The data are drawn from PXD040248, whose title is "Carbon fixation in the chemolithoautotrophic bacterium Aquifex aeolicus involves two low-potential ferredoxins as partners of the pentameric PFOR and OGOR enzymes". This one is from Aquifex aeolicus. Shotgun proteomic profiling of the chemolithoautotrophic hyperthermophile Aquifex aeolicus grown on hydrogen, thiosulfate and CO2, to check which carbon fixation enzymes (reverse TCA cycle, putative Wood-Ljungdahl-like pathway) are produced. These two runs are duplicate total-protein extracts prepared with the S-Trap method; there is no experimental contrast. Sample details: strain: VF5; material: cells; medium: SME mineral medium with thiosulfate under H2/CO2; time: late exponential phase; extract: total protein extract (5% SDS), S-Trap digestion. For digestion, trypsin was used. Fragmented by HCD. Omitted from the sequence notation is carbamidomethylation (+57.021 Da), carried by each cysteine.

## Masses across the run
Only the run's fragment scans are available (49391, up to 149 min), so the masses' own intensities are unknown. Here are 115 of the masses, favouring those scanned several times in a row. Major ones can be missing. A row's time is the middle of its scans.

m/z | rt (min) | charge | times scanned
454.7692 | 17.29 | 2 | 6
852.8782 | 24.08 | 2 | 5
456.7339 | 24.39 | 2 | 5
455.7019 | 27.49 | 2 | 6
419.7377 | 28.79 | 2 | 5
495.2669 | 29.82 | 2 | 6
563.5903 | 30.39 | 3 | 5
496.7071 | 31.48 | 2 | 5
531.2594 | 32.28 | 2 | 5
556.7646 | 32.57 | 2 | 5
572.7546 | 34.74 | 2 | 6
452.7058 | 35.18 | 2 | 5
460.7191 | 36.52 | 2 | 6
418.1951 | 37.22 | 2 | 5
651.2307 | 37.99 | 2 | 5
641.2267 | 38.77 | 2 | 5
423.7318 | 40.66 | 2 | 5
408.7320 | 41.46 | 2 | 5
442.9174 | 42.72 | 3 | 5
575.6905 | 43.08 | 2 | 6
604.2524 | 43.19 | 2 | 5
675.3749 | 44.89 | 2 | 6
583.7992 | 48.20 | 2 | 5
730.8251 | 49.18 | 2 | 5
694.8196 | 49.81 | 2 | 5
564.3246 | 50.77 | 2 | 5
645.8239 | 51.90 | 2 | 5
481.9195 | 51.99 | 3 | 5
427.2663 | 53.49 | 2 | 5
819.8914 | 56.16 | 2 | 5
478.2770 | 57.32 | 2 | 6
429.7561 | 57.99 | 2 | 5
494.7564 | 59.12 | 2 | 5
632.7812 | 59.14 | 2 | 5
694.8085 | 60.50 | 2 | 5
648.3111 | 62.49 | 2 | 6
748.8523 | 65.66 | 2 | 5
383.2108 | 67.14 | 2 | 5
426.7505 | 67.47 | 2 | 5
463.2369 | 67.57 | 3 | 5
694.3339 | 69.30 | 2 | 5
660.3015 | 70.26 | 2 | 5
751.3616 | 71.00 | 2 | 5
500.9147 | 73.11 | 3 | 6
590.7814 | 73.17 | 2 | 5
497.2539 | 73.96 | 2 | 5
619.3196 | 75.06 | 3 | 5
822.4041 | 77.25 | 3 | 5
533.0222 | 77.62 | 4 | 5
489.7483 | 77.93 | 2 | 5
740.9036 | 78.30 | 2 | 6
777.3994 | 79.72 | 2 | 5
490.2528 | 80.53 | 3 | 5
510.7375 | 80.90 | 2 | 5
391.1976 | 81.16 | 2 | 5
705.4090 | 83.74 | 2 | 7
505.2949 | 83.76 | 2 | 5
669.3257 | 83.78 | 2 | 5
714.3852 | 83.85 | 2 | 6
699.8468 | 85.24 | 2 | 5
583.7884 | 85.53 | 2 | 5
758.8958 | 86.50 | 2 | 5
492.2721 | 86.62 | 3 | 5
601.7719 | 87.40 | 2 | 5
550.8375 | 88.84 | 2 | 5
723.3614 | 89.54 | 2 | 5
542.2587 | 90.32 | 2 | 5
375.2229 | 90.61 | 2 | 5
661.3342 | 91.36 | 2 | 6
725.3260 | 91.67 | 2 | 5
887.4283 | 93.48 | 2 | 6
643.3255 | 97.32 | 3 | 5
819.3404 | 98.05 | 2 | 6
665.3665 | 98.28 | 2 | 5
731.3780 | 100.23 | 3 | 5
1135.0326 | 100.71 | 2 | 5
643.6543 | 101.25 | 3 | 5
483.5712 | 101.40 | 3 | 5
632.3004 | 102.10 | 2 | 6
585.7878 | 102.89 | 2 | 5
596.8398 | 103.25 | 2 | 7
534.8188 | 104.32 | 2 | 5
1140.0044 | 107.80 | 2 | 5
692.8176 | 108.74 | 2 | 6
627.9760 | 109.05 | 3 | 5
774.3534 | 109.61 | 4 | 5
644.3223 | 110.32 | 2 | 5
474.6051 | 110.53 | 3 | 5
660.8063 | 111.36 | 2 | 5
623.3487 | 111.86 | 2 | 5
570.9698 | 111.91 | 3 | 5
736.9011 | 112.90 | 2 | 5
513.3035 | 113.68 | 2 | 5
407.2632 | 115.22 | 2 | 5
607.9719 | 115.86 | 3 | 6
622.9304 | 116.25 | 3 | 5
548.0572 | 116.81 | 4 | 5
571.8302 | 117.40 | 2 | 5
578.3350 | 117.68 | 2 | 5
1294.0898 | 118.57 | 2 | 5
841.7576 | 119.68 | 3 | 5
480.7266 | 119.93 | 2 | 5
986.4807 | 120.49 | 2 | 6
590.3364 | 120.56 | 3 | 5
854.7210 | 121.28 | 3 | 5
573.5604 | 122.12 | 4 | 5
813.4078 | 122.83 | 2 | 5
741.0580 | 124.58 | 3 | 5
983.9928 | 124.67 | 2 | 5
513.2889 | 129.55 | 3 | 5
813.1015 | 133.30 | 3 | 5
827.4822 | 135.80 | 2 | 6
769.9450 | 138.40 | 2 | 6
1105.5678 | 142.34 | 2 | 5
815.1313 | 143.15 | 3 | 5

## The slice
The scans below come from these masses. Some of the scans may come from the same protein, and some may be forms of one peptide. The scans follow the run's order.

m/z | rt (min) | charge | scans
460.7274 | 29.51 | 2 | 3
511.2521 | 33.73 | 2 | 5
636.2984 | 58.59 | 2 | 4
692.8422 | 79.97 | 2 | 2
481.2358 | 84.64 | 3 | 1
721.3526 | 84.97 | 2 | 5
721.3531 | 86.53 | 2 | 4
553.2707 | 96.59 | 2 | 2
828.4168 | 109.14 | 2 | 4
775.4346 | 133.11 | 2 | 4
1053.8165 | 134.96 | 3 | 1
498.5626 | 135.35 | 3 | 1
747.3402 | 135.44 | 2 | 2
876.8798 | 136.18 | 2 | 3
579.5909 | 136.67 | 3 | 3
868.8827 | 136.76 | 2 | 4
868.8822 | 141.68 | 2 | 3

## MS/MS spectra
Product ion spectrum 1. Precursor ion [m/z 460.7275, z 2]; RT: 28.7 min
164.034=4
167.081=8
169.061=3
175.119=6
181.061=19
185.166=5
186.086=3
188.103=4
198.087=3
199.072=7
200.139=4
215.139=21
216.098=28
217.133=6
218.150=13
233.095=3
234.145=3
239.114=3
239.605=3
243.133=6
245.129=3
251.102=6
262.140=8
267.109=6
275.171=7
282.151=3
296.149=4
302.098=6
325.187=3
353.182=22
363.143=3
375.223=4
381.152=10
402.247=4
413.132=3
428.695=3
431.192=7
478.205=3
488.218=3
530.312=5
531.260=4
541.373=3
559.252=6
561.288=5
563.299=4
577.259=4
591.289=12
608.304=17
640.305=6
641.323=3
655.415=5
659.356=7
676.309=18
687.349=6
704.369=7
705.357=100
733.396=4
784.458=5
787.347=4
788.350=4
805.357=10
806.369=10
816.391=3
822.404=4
Marked peaks:
y2 +AK	218.150
y3 +G	275.171
y6 +FGE	608.304
y7 +P	705.357
y7(2+)	353.182
b2 +SQ	216.098
y2-H2O	200.139
y7-H2O	687.349
y8-NH3	816.391
b2-H2O	198.087
b2-NH3	199.072
a2	188.103
internal-PF-CO	217.133
internal-PF	245.129
internal-PFGE	431.192
internal-PFGEG	488.218
internal-PFGEGA	559.252
Top candidate: SQPFGEGAK
ID confidence: 95%

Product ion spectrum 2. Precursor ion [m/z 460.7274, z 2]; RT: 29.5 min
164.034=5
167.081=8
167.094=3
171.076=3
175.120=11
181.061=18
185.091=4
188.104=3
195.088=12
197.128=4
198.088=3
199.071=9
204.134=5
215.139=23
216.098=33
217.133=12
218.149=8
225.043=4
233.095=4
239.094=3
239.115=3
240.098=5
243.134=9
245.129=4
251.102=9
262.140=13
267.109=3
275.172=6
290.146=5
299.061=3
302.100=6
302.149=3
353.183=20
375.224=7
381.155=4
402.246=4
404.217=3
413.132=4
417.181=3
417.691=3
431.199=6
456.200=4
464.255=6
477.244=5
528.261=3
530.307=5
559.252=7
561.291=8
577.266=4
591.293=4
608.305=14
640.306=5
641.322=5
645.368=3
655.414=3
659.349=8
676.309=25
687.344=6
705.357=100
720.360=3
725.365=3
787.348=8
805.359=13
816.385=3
Same precursor as scan 1. Recurring here: that scan's b2, y2, y3, y6, y7 and y7(2+).
Marked peaks:
y2 +AK	218.149
y3 +G	275.172
y4 +E	404.217
y6 +FG	608.305
y7 +P	705.357
y7(2+)	353.183
b2 +SQ	216.098
y7-H2O	687.344
y8-NH3	816.385
b2-H2O	198.088
b2-NH3	199.071
a2	188.104
internal-PFG	302.149
internal-PFGEGA	559.252
Top candidate: SQPFGEGAK
ID confidence: 99%

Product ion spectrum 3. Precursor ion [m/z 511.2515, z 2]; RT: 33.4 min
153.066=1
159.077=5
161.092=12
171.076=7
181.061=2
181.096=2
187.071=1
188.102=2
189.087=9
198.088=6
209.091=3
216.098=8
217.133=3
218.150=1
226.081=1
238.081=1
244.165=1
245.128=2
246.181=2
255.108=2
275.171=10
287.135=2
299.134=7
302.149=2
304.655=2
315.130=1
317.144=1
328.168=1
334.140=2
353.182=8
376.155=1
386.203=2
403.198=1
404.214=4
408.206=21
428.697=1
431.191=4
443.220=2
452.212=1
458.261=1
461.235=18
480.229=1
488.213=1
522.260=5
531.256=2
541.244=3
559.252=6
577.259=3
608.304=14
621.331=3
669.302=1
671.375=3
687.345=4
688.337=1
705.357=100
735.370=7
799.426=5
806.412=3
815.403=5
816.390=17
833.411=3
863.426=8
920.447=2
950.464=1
Relative to scan 1, the neutral mass is about 101.05 Da heavier. Recurring here: that scan's y2, y3, y6, y7 and y7(2+). Moved by the same mass: that scan's b2 to 317.144 (b3 here).
Marked peaks:
y2 +AK	218.150
y3 +G	275.171
y4 +E	404.214
y5 +G	461.235
y6 +F	608.304
y6(2+)	304.655
y7 +P	705.357
y7(2+)	353.182
y8 +Q	833.411
y9 +S	920.447
b2 +TS	189.087
b3 +Q	317.144
y4-H2O	386.203
y5-H2O	443.220
y7-H2O	687.345
y7-NH3	688.337
y8-H2O	815.403
y8-NH3	816.390
y8-H2O(2+)	408.206
y9-NH3(2+)	452.212
b2-H2O	171.076
b3-H2O	299.134
a2	161.092
internal-GE-CO	159.077
internal-GE	187.071
internal-SQ-CO	188.102
internal-SQ-H2O	198.088
internal-SQ	216.098
internal-PF-CO	217.133
internal-PF	245.128
internal-PFG	302.149
internal-GEGA	315.130
internal-FGE	334.140
internal-PFGE	431.191
internal-PFGEG	488.213
internal-PFGEGA	559.252
Top candidate: TSQPFGEGAK
ID confidence: 99%

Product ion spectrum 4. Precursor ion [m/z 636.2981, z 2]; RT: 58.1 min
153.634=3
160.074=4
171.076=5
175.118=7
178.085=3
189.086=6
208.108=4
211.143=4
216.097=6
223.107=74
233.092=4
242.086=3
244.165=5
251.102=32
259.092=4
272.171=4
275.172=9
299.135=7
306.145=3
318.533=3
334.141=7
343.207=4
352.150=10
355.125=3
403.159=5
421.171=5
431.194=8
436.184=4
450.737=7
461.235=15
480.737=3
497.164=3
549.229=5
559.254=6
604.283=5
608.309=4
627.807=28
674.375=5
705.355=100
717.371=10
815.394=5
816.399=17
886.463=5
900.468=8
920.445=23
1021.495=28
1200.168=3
Against scan 3, this peptide measures about 250.09 Da heavier. Shared peaks include that scan's y3, y5, y7 and y9.
Marked peaks:
y3 +GAK	275.172
y5 +GE	461.235
y7 +PF	705.355
y9 +SQ	920.445
y10 +T	1021.495
b2 +SY	251.102
b3 +T	352.150
b2-H2O	233.092
b3-H2O	334.141
b4-H2O	421.171
b5-H2O	549.229
a2	223.107
internal-TS-H2O	171.076
internal-TS	189.086
internal-SQ	216.097
internal-PFGE	431.194
internal-PFGEGA	559.254
Top candidate: SYTSQPFGEGAK
ID confidence: 99%

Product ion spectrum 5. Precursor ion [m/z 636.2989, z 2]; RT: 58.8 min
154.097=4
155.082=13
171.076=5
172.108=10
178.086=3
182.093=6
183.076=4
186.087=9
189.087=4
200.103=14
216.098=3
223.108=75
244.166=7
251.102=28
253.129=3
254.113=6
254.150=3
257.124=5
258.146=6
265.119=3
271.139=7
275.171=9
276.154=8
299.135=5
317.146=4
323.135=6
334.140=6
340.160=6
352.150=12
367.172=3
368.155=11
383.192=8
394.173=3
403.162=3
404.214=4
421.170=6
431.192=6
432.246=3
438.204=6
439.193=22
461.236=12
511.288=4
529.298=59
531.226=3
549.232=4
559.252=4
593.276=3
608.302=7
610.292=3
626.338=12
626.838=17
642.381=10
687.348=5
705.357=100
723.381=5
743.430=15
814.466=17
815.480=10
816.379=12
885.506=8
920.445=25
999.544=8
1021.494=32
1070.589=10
Same precursor as scan 4. Shared peaks include that scan's b2, b3, y3, y5, y7, y9 and y10.
Marked peaks:
y3 +GAK	275.171
y4 +E	404.214
y5 +G	461.236
y6 +F	608.302
y7 +P	705.357
y9 +SQ	920.445
y10 +T	1021.494
b2 +SY	251.102
b3 +T	352.150
y3-NH3	258.146
y7-H2O	687.348
b3-H2O	334.140
b4-H2O	421.170
b5-H2O	549.232
a2	223.108
internal-TS-H2O	171.076
internal-TS	189.087
internal-SQ	216.098
internal-YT	265.119
internal-TSQ-H2O	299.135
internal-TSQ	317.146
internal-PFGE	431.192
internal-PFGEGA	559.252
Top candidate: SYTSQPFGEGAK
ID confidence: 99%

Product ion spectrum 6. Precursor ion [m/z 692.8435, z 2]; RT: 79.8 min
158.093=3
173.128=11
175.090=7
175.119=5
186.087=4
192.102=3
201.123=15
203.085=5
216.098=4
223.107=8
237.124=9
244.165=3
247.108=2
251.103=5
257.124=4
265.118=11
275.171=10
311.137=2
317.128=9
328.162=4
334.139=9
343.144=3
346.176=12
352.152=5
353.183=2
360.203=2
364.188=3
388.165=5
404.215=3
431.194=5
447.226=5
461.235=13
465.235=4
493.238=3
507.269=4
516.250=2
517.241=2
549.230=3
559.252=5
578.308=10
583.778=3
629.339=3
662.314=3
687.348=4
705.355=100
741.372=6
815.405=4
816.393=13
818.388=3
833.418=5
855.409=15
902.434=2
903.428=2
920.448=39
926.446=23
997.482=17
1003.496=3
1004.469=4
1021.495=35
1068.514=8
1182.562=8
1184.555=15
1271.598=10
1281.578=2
Relative to scan 5, the neutral mass is about 113.09 Da heavier. Shared peaks include that scan's y3, y4, y5, y7, y9 and y10. Moved by the same mass: scan 5's b2 to 364.188 (b3 here), b3 to 465.235 (b4 here).
Marked peaks:
y3 +GAK	275.171
y4 +E	404.215
y5 +G	461.235
y7 +PF	705.355
y7(2+)	353.183
y8 +Q	833.418
y9 +S	920.448
y10 +T	1021.495
y11 +Y	1184.555
y12 +S	1271.598
b2 +LS	201.123
b3 +Y	364.188
b4 +T	465.235
y7-H2O	687.348
y8-H2O	815.405
y8-NH3	816.393
y9-H2O	902.434
y9-NH3	903.428
y10-H2O	1003.496
y10-NH3	1004.469
y11-H2O(2+)	583.778
b3-H2O	346.176
b4-H2O	447.226
b6-H2O	662.314
a2	173.128
internal-SQ	216.098
internal-SY-CO	223.107
internal-YT-CO	237.124
internal-YT-H2O	247.108
internal-SY	251.103
internal-YT	265.118
internal-FGE	334.139
internal-SYT	352.152
internal-PFGE	431.194
internal-PFGEGA	559.252
Top candidate: LSYTSQPFGEGAK
ID confidence: 99%

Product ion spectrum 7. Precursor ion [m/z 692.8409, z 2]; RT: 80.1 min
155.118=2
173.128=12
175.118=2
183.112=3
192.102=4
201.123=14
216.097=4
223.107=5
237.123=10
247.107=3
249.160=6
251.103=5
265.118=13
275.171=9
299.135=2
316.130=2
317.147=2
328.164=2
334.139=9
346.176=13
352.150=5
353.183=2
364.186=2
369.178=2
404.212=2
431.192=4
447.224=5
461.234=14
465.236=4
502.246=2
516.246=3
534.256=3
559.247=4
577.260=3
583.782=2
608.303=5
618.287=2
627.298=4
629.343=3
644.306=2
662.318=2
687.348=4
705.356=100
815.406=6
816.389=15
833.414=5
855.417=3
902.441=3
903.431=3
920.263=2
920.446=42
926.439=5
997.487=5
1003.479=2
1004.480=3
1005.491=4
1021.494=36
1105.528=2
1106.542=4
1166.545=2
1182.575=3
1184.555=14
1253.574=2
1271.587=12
Same precursor as scan 6 and at about the same time. Recurring here: that scan's y5, y7, y7(2+), y8, y9, y10, y11 and y12.
Marked peaks:
y3 +GAK	275.171
y4 +E	404.212
y5 +G	461.234
y6 +F	608.303
y7 +P	705.356
y7(2+)	353.183
y8 +Q	833.414
y9 +S	920.446
y10 +T	1021.494
y11 +Y	1184.555
y12 +S	1271.587
b2 +LS	201.123
b3 +Y	364.186
b4 +T	465.236
y7-H2O	687.348
y8-H2O	815.406
y8-NH3	816.389
y9-H2O	902.441
y10-H2O	1003.479
y10-H2O(2+)	502.246
y11-H2O	1166.545
y11-H2O(2+)	583.782
y12-H2O	1253.574
y12-H2O(2+)	627.298
b2-H2O	183.112
b3-H2O	346.176
b4-H2O	447.224
b5-H2O	534.256
b6-H2O	662.318
a2	173.128
internal-SQ	216.097
internal-SY-CO	223.107
internal-YT-CO	237.123
internal-YT-H2O	247.107
internal-SY	251.103
internal-YT	265.118
internal-TSQ-H2O	299.135
internal-FGE-H2O	316.130
internal-TSQ	317.147
internal-FGE	334.139
internal-SYT	352.150
internal-PFGE	431.192
internal-PFGEGA	559.247
Top candidate: LSYTSQPFGEGAK
ID confidence: 99%

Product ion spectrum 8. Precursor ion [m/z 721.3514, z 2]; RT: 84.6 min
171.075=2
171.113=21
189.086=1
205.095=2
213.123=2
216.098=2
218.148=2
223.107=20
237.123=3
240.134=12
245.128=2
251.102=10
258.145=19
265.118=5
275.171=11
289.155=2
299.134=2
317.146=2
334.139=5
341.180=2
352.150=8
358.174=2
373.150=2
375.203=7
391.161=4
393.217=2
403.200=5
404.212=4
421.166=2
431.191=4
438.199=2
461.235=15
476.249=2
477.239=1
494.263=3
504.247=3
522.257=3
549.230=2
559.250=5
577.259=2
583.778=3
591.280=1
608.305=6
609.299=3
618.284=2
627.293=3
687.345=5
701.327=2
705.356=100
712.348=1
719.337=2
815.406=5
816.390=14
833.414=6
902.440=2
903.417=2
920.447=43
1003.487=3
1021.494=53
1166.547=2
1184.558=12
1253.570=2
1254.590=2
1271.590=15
Compared with scan 6, this peptide measures about 57.02 Da heavier. The peaks in common include that scan's y4, y5, y7, y8, y9, y10, y11 and y12. Moved by the same mass: scan 6's b2 to 258.145 (b3 here), b4 to 522.257 (b5 here).
Marked peaks:
y2 +AK	218.148
y3 +G	275.171
y4 +E	404.212
y5 +G	461.235
y6 +F	608.305
y7 +P	705.356
y8 +Q	833.414
y9 +S	920.447
y10 +T	1021.494
y11 +Y	1184.558
y12 +S	1271.590
b2 +GL	171.113
b3 +S	258.145
b5 +YT	522.257
y7-H2O	687.345
y8-H2O	815.406
y9-H2O	902.440
y9-NH3	903.417
y10-H2O	1003.487
y11-H2O	1166.547
y11-H2O(2+)	583.778
y12-H2O	1253.570
y12-H2O(2+)	627.293
b3-H2O	240.134
b4-H2O	403.200
b5-H2O	504.247
b6-H2O	591.280
b7-H2O	719.337
b8-H2O	816.390
a5	494.263
precursor-H2O(2+)	712.348
internal-TS-H2O	171.075
internal-TS	189.086
internal-FG	205.095
internal-SQ	216.098
internal-SY-CO	223.107
internal-YT-CO	237.123
internal-PF	245.128
internal-SY	251.102
internal-YT	265.118
internal-TSQ-H2O	299.134
internal-TSQ	317.146
internal-FGE	334.139
internal-SYT	352.150
internal-FGEG	391.161
internal-PFGE	431.191
internal-PFGEGA	559.250
Top candidate: GLSYTSQPFGEGAK
ID confidence: 99%

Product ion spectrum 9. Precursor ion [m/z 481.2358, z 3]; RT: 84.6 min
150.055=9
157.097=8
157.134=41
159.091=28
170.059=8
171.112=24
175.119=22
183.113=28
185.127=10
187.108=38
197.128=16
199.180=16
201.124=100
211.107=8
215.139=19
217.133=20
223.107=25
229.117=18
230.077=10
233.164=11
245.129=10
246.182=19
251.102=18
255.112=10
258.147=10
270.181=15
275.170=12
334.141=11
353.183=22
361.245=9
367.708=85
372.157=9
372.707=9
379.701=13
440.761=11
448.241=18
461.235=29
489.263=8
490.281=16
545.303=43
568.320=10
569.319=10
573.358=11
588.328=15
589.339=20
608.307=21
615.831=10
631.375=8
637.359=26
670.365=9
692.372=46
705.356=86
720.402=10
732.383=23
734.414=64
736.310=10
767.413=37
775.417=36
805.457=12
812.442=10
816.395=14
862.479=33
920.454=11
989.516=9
Same neutral mass as scan 8, in a different charge state and at about the same time. The peaks in common include that scan's b2, b3, y3, y5, y6, y7 and y9.
Marked peaks:
y3 +GAK	275.170
y5 +GE	461.235
y6 +F	608.307
y7 +P	705.356
y7(2+)	353.183
y9 +SQ	920.454
b2 +GL	171.112
b3 +S	258.147
y2-NH3	201.124
b8-H2O	816.395
internal-FGE	334.141
Top candidate: GLSYTSQPFGEGAK
ID confidence: 99%

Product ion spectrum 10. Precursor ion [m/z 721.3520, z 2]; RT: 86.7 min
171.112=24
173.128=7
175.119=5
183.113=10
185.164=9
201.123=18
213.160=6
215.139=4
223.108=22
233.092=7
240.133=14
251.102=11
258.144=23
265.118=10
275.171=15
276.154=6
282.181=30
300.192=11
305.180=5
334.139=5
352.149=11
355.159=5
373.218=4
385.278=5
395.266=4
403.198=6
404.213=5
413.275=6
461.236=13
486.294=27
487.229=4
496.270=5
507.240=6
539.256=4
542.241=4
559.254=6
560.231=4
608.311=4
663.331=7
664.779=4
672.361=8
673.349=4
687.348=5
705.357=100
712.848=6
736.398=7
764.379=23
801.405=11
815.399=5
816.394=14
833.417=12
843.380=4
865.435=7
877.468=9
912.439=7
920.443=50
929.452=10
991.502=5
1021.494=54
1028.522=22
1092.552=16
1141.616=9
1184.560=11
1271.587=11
The same precursor as scan 8, but 2 min later. Shared peaks include scan 8's y4, y5, y7, y8, y9, y10, y11 and y12.
Marked peaks:
y3 +GAK	275.171
y4 +E	404.213
y5 +G	461.236
y7 +PF	705.357
y8 +Q	833.417
y9 +S	920.443
y10 +T	1021.494
y11 +Y	1184.560
y12 +S	1271.587
b2 +GL	171.112
b3 +S	258.144
y2-NH3	201.123
y7-H2O	687.348
y8-H2O	815.399
b3-H2O	240.133
b4-H2O	403.198
b8-H2O	816.394
internal-SY-CO	223.108
internal-SY-H2O	233.092
internal-SY	251.102
internal-YT	265.118
internal-FGE	334.139
internal-SYT	352.149
internal-PFGEGA	559.254
Top candidate: GLSYTSQPFGEGAK
ID confidence: 99%

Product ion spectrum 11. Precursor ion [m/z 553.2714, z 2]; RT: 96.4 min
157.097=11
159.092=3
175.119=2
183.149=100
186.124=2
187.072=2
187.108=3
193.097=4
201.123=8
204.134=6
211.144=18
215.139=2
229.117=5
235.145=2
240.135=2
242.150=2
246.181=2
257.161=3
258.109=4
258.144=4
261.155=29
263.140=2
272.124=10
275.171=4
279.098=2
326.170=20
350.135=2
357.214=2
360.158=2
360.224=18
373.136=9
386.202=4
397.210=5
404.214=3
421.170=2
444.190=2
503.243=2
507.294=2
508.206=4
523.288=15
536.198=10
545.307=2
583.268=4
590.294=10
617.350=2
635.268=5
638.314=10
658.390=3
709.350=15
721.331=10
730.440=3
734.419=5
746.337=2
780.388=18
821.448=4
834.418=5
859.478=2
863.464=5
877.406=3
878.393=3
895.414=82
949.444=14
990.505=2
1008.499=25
Marked peaks:
y2 +QK	275.171
y3 +E	404.214
y4 +W	590.294
y5 +M	721.331
y6 +L	834.418
y7 +D	949.444
b2 +GV	157.097
b3 +D	272.124
y2-H2O	257.161
y2-NH3	258.144
y3-H2O	386.202
imm W	159.092
Top candidate: GVDLMWEQK
ID confidence: 90%

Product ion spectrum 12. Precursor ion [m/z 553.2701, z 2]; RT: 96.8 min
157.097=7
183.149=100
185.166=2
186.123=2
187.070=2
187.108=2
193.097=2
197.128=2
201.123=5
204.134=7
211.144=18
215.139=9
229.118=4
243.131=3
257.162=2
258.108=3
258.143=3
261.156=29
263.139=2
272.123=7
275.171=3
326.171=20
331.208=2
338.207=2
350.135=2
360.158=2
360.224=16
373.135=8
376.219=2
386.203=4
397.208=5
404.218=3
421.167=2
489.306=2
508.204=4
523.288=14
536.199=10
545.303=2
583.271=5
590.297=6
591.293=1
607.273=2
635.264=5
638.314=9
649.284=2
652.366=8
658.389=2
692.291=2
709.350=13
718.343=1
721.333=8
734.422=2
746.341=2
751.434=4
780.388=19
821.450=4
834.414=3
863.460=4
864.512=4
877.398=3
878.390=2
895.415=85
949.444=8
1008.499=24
The same precursor as scan 11 and at about the same time. Recurring here: scan 11's b2, b3, y2, y3, y4, y5, y6 and y7.
Marked peaks:
y2 +QK	275.171
y3 +E	404.218
y4 +W	590.297
y5 +M	721.333
y6 +L	834.414
y7 +D	949.444
b2 +GV	157.097
b3 +D	272.123
y2-H2O	257.162
y2-NH3	258.143
y3-H2O	386.203
Top candidate: GVDLMWEQK
ID confidence: 90%

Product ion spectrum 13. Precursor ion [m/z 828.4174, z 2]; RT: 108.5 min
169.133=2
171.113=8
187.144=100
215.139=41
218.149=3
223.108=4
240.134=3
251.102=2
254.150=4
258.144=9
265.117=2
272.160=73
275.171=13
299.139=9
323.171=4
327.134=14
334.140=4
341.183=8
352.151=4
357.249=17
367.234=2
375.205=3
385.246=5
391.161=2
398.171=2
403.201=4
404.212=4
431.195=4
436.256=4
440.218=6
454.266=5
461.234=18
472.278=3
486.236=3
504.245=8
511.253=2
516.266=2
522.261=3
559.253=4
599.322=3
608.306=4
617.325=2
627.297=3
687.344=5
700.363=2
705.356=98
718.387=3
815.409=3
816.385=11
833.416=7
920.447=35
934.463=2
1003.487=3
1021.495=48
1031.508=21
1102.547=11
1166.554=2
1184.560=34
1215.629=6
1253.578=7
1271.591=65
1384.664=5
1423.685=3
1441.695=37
Relative to scan 10, this peptide measures about 214.13 Da heavier. Recurring here: scan 10's y4, y5, y7, y8, y9, y10, y11 and y12. Shifted by that mass: that scan's b2 to 385.246 (b4 here), b3 to 472.278 (b5 here).
Marked peaks:
y2 +AK	218.149
y3 +G	275.171
y4 +E	404.212
y5 +G	461.234
y6 +F	608.306
y7 +P	705.356
y8 +Q	833.416
y9 +S	920.447
y10 +T	1021.495
y10(2+)	511.253
y11 +Y	1184.560
y12 +S	1271.591
y13 +L	1384.664
y14 +G	1441.695
b2 +TI	215.139
b3 +G	272.160
b4 +L	385.246
b5 +S	472.278
y3-NH3	258.144
y7-H2O	687.344
y8-H2O	815.409
y8-NH3	816.385
y10-H2O	1003.487
y11-H2O	1166.554
y12-H2O	1253.578
y12-H2O(2+)	627.297
y14-H2O	1423.685
b3-H2O	254.150
b4-H2O	367.234
b5-H2O	454.266
b6-H2O	617.325
b10-NH3	1031.508
a2	187.144
a4	357.249
internal-IG	171.113
internal-SY-CO	223.108
internal-SY	251.102
internal-YT	265.117
internal-FGE	334.140
internal-SYT	352.151
internal-FGEG	391.161
internal-PFGE	431.195
internal-PFGEGA	559.253
Top candidate: TIGLSYTSQPFGEGAK
ID confidence: 99%

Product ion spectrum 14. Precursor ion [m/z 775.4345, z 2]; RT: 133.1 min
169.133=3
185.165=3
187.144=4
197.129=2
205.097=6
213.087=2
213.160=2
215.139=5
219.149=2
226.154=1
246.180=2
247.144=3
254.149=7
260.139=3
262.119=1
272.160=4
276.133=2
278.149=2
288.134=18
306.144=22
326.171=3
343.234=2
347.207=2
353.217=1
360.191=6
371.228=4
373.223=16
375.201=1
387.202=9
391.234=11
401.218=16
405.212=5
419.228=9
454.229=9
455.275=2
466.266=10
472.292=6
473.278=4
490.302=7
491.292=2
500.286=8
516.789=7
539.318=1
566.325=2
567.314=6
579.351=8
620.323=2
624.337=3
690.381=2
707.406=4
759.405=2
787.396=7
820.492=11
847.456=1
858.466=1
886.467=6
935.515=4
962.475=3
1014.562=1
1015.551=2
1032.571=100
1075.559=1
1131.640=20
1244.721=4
Marked peaks:
y2 +VK	246.180
y4 +GY	466.266
y5 +I	579.351
y6 +Q	707.406
y7 +I	820.492
y8 +D	935.515
y9 +P	1032.571
y9(2+)	516.789
y10 +V	1131.640
y10(2+)	566.325
y11 +I	1244.721
b2 +FG	205.097
b3 +T	306.144
b4 +I	419.228
y3-H2O	391.234
y6-NH3	690.381
y9-H2O	1014.562
y9-NH3	1015.551
b3-H2O	288.134
b4-H2O	401.218
b5-H2O	500.286
a3	278.149
internal-VP-CO	169.133
internal-IV-CO	185.165
internal-TI-CO	187.144
internal-VP	197.129
internal-PD	213.087
internal-IV	213.160
internal-TI	215.139
internal-GTI-H2O	254.149
internal-GTI	272.160
internal-PDI	326.171
internal-GTIV	371.228
internal-PDIQ	454.229
internal-PDIQI	567.314
internal-PDIQIG	624.337
Top candidate: FGTIVPDIQIGYVK
ID confidence: 99%

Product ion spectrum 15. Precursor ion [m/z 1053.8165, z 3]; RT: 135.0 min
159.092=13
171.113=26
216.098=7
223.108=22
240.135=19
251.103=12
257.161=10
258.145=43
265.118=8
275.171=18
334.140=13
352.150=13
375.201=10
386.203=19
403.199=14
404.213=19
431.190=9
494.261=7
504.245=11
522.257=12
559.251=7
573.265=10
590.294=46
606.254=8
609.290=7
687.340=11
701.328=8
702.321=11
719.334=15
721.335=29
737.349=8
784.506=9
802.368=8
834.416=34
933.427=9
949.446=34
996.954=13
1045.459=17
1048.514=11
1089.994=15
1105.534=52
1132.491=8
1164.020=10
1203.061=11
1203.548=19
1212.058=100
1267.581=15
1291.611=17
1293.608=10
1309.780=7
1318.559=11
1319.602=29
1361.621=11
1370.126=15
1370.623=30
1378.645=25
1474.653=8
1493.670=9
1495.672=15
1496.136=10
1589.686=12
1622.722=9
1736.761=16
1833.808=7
Against scan 8, this peptide measures about 1717.74 Da heavier. The peaks in common include that scan's b2, b3 and b5.
Marked peaks:
y2 +QK	275.171
y3 +E	404.213
y4 +W	590.294
y5 +M	721.335
y6 +L	834.416
y7 +D	949.446
y8 +V	1048.514
y9 +G	1105.534
y10 +W	1291.611
y11 +S	1378.645
y12 +D	1493.670
y14 +DQ	1736.761
y17(2+) +GAK	996.954
y19(2+) +GE	1089.994
y21(2+) +PF	1212.058
y23(2+) +SQ	1319.602
y24(2+) +T	1370.126
b2 +GL	171.113
b3 +S	258.145
b5 +YT	522.257
b6 +S	609.290
b7 +Q	737.349
y2-H2O	257.161
y3-H2O	386.203
y4-NH3	573.265
y11-NH3	1361.621
y13-H2O(2+)	802.368
y21-H2O(2+)	1203.061
y21-NH3(2+)	1203.548
y22-NH3(2+)	1267.581
b3-H2O	240.135
b4-H2O	403.199
b5-H2O	504.245
b7-H2O	719.334
a5	494.261
internal-SQ	216.098
internal-SY-CO	223.108
internal-SY	251.103
internal-YT	265.118
internal-FGE	334.140
internal-SYT	352.150
internal-PFGE	431.190
internal-PFGEGA	559.251
imm W	159.092
y24(2+) 13C	1370.623
Top candidate: GLSYTSQPFGEGAKDQDSWGVDLMWEQK
ID confidence: 99%

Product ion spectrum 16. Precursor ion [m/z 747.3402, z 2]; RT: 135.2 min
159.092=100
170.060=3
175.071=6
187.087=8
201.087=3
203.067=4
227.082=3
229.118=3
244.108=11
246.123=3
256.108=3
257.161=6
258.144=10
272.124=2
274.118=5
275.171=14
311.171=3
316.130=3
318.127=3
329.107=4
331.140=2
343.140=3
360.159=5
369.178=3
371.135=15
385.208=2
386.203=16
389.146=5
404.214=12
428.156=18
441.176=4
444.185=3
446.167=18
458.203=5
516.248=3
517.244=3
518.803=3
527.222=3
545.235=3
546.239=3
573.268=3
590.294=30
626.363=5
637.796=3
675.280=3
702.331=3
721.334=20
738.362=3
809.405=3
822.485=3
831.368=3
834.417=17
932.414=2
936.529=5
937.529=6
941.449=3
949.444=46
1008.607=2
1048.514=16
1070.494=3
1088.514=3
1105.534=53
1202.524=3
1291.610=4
Compared with scan 11, this peptide measures about 388.14 Da heavier. The peaks in common include that scan's y2, y3, y4, y5, y6 and y7. Shifted by that mass: scan 11's b2 to 545.235 (b5 here).
Marked peaks:
y2 +QK	275.171
y3 +E	404.214
y4 +W	590.294
y5 +M	721.334
y6 +L	834.417
y7 +D	949.444
y8 +V	1048.514
y9 +G	1105.534
y10 +W	1291.610
b2 +DS	203.067
b3 +W	389.146
b4 +G	446.167
b5 +V	545.235
y2-H2O	257.161
y2-NH3	258.144
y3-H2O	386.203
y4-NH3	573.268
y7-NH3	932.414
y8-NH3(2+)	516.248
y9-NH3	1088.514
y10-NH3(2+)	637.796
b3-H2O	371.135
b4-H2O	428.156
b5-H2O	527.222
a2	175.071
a5	517.244
internal-DL	229.118
internal-WG	244.108
internal-SW-CO	246.123
internal-SW-H2O	256.108
internal-GVD	272.124
internal-SW	274.118
internal-WE	316.130
internal-MW	318.127
internal-SWG	331.140
internal-DLM	360.159
internal-GVDL	385.208
internal-WEQ	444.185
internal-WGVD	458.203
internal-DLMW	546.239
imm W	159.092
Top candidate: DSWGVDLMWEQK
ID confidence: 99%

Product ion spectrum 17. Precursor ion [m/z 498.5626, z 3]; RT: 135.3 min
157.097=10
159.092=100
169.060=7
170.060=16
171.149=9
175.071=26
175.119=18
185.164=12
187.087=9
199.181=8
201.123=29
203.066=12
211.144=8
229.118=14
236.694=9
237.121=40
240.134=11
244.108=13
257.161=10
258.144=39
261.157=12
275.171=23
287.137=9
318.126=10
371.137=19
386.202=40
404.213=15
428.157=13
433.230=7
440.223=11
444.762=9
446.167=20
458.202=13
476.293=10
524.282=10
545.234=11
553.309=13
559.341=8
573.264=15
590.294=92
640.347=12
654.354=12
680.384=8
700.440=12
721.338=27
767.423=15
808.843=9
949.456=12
The same neutral mass as scan 16, at another charge and at about the same time. Shared peaks include scan 16's b2, b4, b5, y2, y3, y4 and y5.
Marked peaks:
y2 +QK	275.171
y3 +E	404.213
y4 +W	590.294
y5 +M	721.338
b2 +DS	203.066
b4 +WG	446.167
b5 +V	545.234
y2-H2O	257.161
y2-NH3	258.144
y3-H2O	386.202
y4-NH3	573.264
y4-NH3(2+)	287.137
b3-H2O	371.137
b4-H2O	428.157
a2	175.071
internal-GV	157.097
internal-DL-CO	201.123
internal-DL	229.118
internal-WG	244.108
internal-MW	318.126
internal-WGVD	458.202
imm W	159.092
Top candidate: DSWGVDLMWEQK
ID confidence: 99%

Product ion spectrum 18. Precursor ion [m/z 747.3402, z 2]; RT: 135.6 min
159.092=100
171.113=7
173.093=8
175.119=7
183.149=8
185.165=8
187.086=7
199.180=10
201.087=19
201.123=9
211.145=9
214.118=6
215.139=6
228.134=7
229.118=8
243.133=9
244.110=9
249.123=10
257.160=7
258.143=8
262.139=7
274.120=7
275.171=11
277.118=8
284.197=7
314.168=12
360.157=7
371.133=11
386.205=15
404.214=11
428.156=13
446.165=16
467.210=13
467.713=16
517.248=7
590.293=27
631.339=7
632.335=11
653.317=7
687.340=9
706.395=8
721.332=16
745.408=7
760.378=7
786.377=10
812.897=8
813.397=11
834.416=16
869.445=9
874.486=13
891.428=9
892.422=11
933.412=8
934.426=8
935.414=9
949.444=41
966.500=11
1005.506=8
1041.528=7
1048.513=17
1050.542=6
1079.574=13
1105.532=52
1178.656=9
Same precursor as scan 16 and at about the same time. The peaks in common include that scan's y2, y3, y4, y5, y6, y7, y8 and y9.
Marked peaks:
y2 +QK	275.171
y3 +E	404.214
y4 +W	590.293
y5 +M	721.332
y6 +L	834.416
y7 +D	949.444
y8 +V	1048.513
y9 +G	1105.532
b4	446.165
y2-H2O	257.160
y2-NH3	258.143
y3-H2O	386.205
b3-H2O	371.133
b4-H2O	428.156
internal-DL-CO	201.123
internal-DL	229.118
internal-WG	244.110
internal-SW	274.120
internal-DLM	360.157
imm W	159.092
Top candidate: DSWGVDLMWEQK
ID confidence: 99%

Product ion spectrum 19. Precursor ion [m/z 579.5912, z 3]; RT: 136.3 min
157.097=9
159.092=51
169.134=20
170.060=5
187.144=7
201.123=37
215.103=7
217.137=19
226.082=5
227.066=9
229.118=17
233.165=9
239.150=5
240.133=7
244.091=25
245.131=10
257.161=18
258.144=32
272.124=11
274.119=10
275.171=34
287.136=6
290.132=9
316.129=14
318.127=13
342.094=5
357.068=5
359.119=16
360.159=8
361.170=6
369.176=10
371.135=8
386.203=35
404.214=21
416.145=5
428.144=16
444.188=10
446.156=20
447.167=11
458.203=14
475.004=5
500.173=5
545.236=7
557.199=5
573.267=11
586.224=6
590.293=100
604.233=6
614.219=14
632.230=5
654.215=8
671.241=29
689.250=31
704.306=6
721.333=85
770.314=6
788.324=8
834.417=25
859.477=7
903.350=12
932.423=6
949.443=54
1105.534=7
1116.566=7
Compared with scan 17, this peptide measures about 243.09 Da heavier. The peaks in common include scan 17's y2, y3, y4 and y5. Shifted by that mass: that scan's b2 to 446.156 (b4 here), b4 to 689.250 (b6 here), b5 to 788.324 (b7 here).
Marked peaks:
y2 +QK	275.171
y3 +E	404.214
y4 +W	590.293
y5 +M	721.333
y5(2+)	361.170
y6 +L	834.417
y7 +D	949.443
y9 +GV	1105.534
b2 +DQ	244.091
b3 +D	359.119
b4 +S	446.156
b5 +W	632.230
b6 +G	689.250
b7 +V	788.324
b8 +D	903.350
y2-H2O	257.161
y2-NH3	258.144
y3-H2O	386.203
y4-NH3	573.267
y4-NH3(2+)	287.136
y5-NH3	704.306
y7-NH3	932.423
b2-H2O	226.082
b2-NH3	227.066
b3-NH3	342.094
b4-H2O	428.144
b5-H2O	614.219
b6-H2O	671.241
b7-H2O	770.314
a5	604.233
internal-GV	157.097
internal-DL-CO	201.123
internal-VD	215.103
internal-LM-CO	217.137
internal-DL	229.118
internal-LM	245.131
internal-GVD	272.124
internal-SW	274.119
internal-MW-CO	290.132
internal-WE	316.129
internal-MW	318.127
internal-DLM	360.159
internal-WEQ	444.188
internal-MWE	447.167
internal-WGVD	458.203
imm W	159.092
Top candidate: DQDSWGVDLMWEQK
ID confidence: 99%

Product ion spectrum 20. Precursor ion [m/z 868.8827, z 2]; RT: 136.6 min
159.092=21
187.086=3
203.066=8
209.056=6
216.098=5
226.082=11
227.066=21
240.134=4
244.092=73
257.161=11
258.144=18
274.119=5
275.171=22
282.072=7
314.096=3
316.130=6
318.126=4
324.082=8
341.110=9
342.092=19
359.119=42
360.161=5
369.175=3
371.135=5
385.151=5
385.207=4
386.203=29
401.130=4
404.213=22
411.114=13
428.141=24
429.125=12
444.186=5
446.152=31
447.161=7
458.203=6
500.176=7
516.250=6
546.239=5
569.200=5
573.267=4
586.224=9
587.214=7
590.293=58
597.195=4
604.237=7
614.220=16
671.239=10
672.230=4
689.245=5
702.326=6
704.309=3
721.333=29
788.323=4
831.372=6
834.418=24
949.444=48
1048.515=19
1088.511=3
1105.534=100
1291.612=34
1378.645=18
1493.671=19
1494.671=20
The same neutral mass as scan 19, in a different charge state and at about the same time. Recurring here: that scan's b7, y2, y3, y4, y5, y6, y7 and y9.
Marked peaks:
y2 +QK	275.171
y3 +E	404.213
y4 +W	590.293
y5 +M	721.333
y6 +L	834.418
y7 +D	949.444
y8 +V	1048.515
y9 +G	1105.534
y10 +W	1291.612
y11 +S	1378.645
y12 +D	1493.671
b2 +DQ	244.092
b3 +D	359.119
b4 +S	446.152
b6 +WG	689.245
b7 +V	788.323
y2-H2O	257.161
y2-NH3	258.144
y3-H2O	386.203
y4-NH3	573.267
y5-NH3	704.309
y8-NH3(2+)	516.250
y9-NH3	1088.511
b2-H2O	226.082
b2-NH3	227.066
b3-H2O	341.110
b3-NH3	342.092
b4-H2O	428.141
b4-NH3	429.125
b5-H2O	614.220
b6-H2O	671.239
b6-NH3	672.230
a2	216.098
internal-DS	203.066
internal-SW	274.119
internal-WE	316.130
internal-MW	318.126
internal-DLM	360.161
internal-GVDL	385.207
internal-WEQ	444.186
internal-WGVD	458.203
internal-DLMW	546.239
imm W	159.092
y12 13C	1494.671
Top candidate: DQDSWGVDLMWEQK
ID confidence: 99%

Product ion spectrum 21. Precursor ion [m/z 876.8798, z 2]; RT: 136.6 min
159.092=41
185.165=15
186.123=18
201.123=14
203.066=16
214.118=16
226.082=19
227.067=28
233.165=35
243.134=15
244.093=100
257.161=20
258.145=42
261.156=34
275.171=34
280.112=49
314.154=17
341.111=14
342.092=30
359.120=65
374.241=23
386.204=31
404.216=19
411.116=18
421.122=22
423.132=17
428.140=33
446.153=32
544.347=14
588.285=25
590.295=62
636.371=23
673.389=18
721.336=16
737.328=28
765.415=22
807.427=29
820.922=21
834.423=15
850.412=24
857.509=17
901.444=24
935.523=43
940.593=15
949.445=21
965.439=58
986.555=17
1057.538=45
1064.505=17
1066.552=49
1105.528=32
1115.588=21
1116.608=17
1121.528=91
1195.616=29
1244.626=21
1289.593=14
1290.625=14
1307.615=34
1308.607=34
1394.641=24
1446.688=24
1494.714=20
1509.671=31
Relative to scan 19, this peptide measures about 15.99 Da heavier. Recurring here: that scan's b2, b3, b4, y2, y3 and y4. Shifted by that mass: scan 19's y5 to 737.328, y6 to 850.412, y7 to 965.439, y9 to 1121.528.
Marked peaks:
y2 +QK	275.171
y3 +E	404.216
y4 +W	590.295
y5 +M(+15.99)	737.328
y6 +L	850.412
y7 +D	965.439
y8 +V	1064.505
y9 +G	1121.528
y10 +W	1307.615
y11 +S	1394.641
y12 +D	1509.671
b2 +DQ	244.093
b3 +D	359.120
b4 +S	446.153
y2-H2O	257.161
y2-NH3	258.145
y3-H2O	386.204
y7-CH4SO	901.444
y9-CH4SO	1057.538
y10-H2O	1289.593
b2-H2O	226.082
b2-NH3	227.067
b3-H2O	341.111
b3-NH3	342.092
b4-H2O	428.140
internal-DS	203.066
imm W	159.092
y10 13C	1308.607
Top candidate: DQDSWGVDLM(+15.99)WEQK
ID confidence: 99%

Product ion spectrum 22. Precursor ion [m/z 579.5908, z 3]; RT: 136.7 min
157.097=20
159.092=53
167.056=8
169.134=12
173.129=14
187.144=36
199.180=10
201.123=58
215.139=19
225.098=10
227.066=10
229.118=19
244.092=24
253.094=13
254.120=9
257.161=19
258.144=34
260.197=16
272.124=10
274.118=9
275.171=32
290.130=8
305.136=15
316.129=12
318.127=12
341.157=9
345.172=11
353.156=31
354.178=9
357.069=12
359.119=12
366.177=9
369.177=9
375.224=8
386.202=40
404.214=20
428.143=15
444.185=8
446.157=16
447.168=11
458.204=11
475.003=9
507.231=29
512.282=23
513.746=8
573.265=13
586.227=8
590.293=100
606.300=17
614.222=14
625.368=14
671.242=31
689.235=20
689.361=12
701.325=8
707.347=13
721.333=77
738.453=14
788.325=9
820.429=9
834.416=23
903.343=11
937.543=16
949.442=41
Same neutral mass as scan 20, at another charge and at about the same time. Recurring here: that scan's b4, b7, y2, y3, y4, y5, y6 and y7.
Marked peaks:
y2 +QK	275.171
y3 +E	404.214
y4 +W	590.293
y5 +M	721.333
y6 +L	834.416
y7 +D	949.442
b2 +DQ	244.092
b3 +D	359.119
b4 +S	446.157
b7 +WGV	788.325
b8 +D	903.343
y2-H2O	257.161
y2-NH3	258.144
y3-H2O	386.202
y4-NH3	573.265
b2-NH3	227.066
b4-H2O	428.143
b5-H2O	614.222
b6-H2O	671.242
internal-GV	157.097
internal-DL-CO	201.123
internal-DL	229.118
internal-GVD	272.124
internal-SW	274.118
internal-MW-CO	290.130
internal-WE	316.129
internal-MW	318.127
internal-WEQ	444.185
internal-MWE	447.168
internal-WGVD	458.204
imm W	159.092
Top candidate: DQDSWGVDLMWEQK
ID confidence: 99%

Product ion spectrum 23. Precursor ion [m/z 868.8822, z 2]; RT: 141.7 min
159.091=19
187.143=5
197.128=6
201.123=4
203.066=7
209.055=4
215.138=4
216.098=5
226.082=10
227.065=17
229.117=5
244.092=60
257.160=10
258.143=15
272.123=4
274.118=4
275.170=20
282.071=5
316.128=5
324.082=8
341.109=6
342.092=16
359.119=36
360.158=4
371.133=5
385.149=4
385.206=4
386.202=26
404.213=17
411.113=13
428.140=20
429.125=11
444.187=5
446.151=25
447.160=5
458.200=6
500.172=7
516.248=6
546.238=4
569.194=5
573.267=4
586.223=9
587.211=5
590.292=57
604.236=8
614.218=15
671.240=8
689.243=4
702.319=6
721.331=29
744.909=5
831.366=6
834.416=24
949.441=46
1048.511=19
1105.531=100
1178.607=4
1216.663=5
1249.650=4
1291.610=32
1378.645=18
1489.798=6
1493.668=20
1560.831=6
Same neutral mass as scan 22, in a different charge state, but 5 min later. Shared peaks include that scan's b3, b4, y2, y3, y4, y5, y6 and y7.
Marked peaks:
y2 +QK	275.170
y3 +E	404.213
y4 +W	590.292
y5 +M	721.331
y6 +L	834.416
y7 +D	949.441
y8 +V	1048.511
y9 +G	1105.531
y10 +W	1291.610
y11 +S	1378.645
y12 +D	1493.668
b2 +DQ	244.092
b3 +D	359.119
b4 +S	446.151
b6 +WG	689.243
y2-H2O	257.160
y2-NH3	258.143
y3-H2O	386.202
y4-NH3	573.267
y8-NH3(2+)	516.248
b2-H2O	226.082
b2-NH3	227.065
b3-H2O	341.109
b3-NH3	342.092
b4-H2O	428.140
b4-NH3	429.125
b5-H2O	614.218
b6-H2O	671.240
a2	216.098
internal-DL-CO	201.123
internal-DS	203.066
internal-DL	229.117
internal-GVD	272.123
internal-SW	274.118
internal-WE	316.128
internal-DLM	360.158
internal-GVDL	385.206
internal-WEQ	444.187
internal-WGVD	458.200
internal-DLMW	546.238
imm W	159.091
Top candidate: DQDSWGVDLMWEQK
ID confidence: 99%

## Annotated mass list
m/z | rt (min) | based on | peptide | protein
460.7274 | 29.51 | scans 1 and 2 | SQPFGEGAK | Porin (O67714)
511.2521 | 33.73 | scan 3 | TSQPFGEGAK | Porin (O67714)
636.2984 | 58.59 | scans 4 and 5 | SYTSQPFGEGAK | Porin (O67714)
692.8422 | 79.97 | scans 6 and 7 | LSYTSQPFGEGAK | Porin (O67714)
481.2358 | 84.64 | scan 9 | GLSYTSQPFGEGAK | Porin (O67714)
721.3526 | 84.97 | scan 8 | GLSYTSQPFGEGAK | Porin (O67714)
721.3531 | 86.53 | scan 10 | GLSYTSQPFGEGAK | Porin (O67714)
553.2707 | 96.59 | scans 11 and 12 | GVDLMWEQK | Porin (O67714)
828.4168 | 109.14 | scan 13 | TIGLSYTSQPFGEGAK | Porin (O67714)
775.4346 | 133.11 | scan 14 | FGTIVPDIQIGYVK | Porin (O67714)
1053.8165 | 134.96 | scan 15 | GLSYTSQPFGEGAKDQDSWGVDLMWEQK | Porin (O67714)
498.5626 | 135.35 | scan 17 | DSWGVDLMWEQK | Porin (O67714)
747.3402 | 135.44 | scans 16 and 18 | DSWGVDLMWEQK | Porin (O67714)
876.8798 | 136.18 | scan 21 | DQDSWGVDLM(+15.99)WEQK | Porin (O67714)
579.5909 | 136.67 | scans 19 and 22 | DQDSWGVDLMWEQK | Porin (O67714)
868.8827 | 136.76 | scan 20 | DQDSWGVDLMWEQK | Porin (O67714)
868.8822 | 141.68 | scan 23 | DQDSWGVDLMWEQK | Porin (O67714)

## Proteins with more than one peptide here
- Scans 1, 2, 3, 4, 5, 6, 7, 8, 9, 10, 11, 12, 13, 14, 15, 16, 17, 18, 19, 20, 21, 22 and 23: 11 peptides of Porin (aq_1862, O67714). These scans cover residues 240-283 of its 385 residues.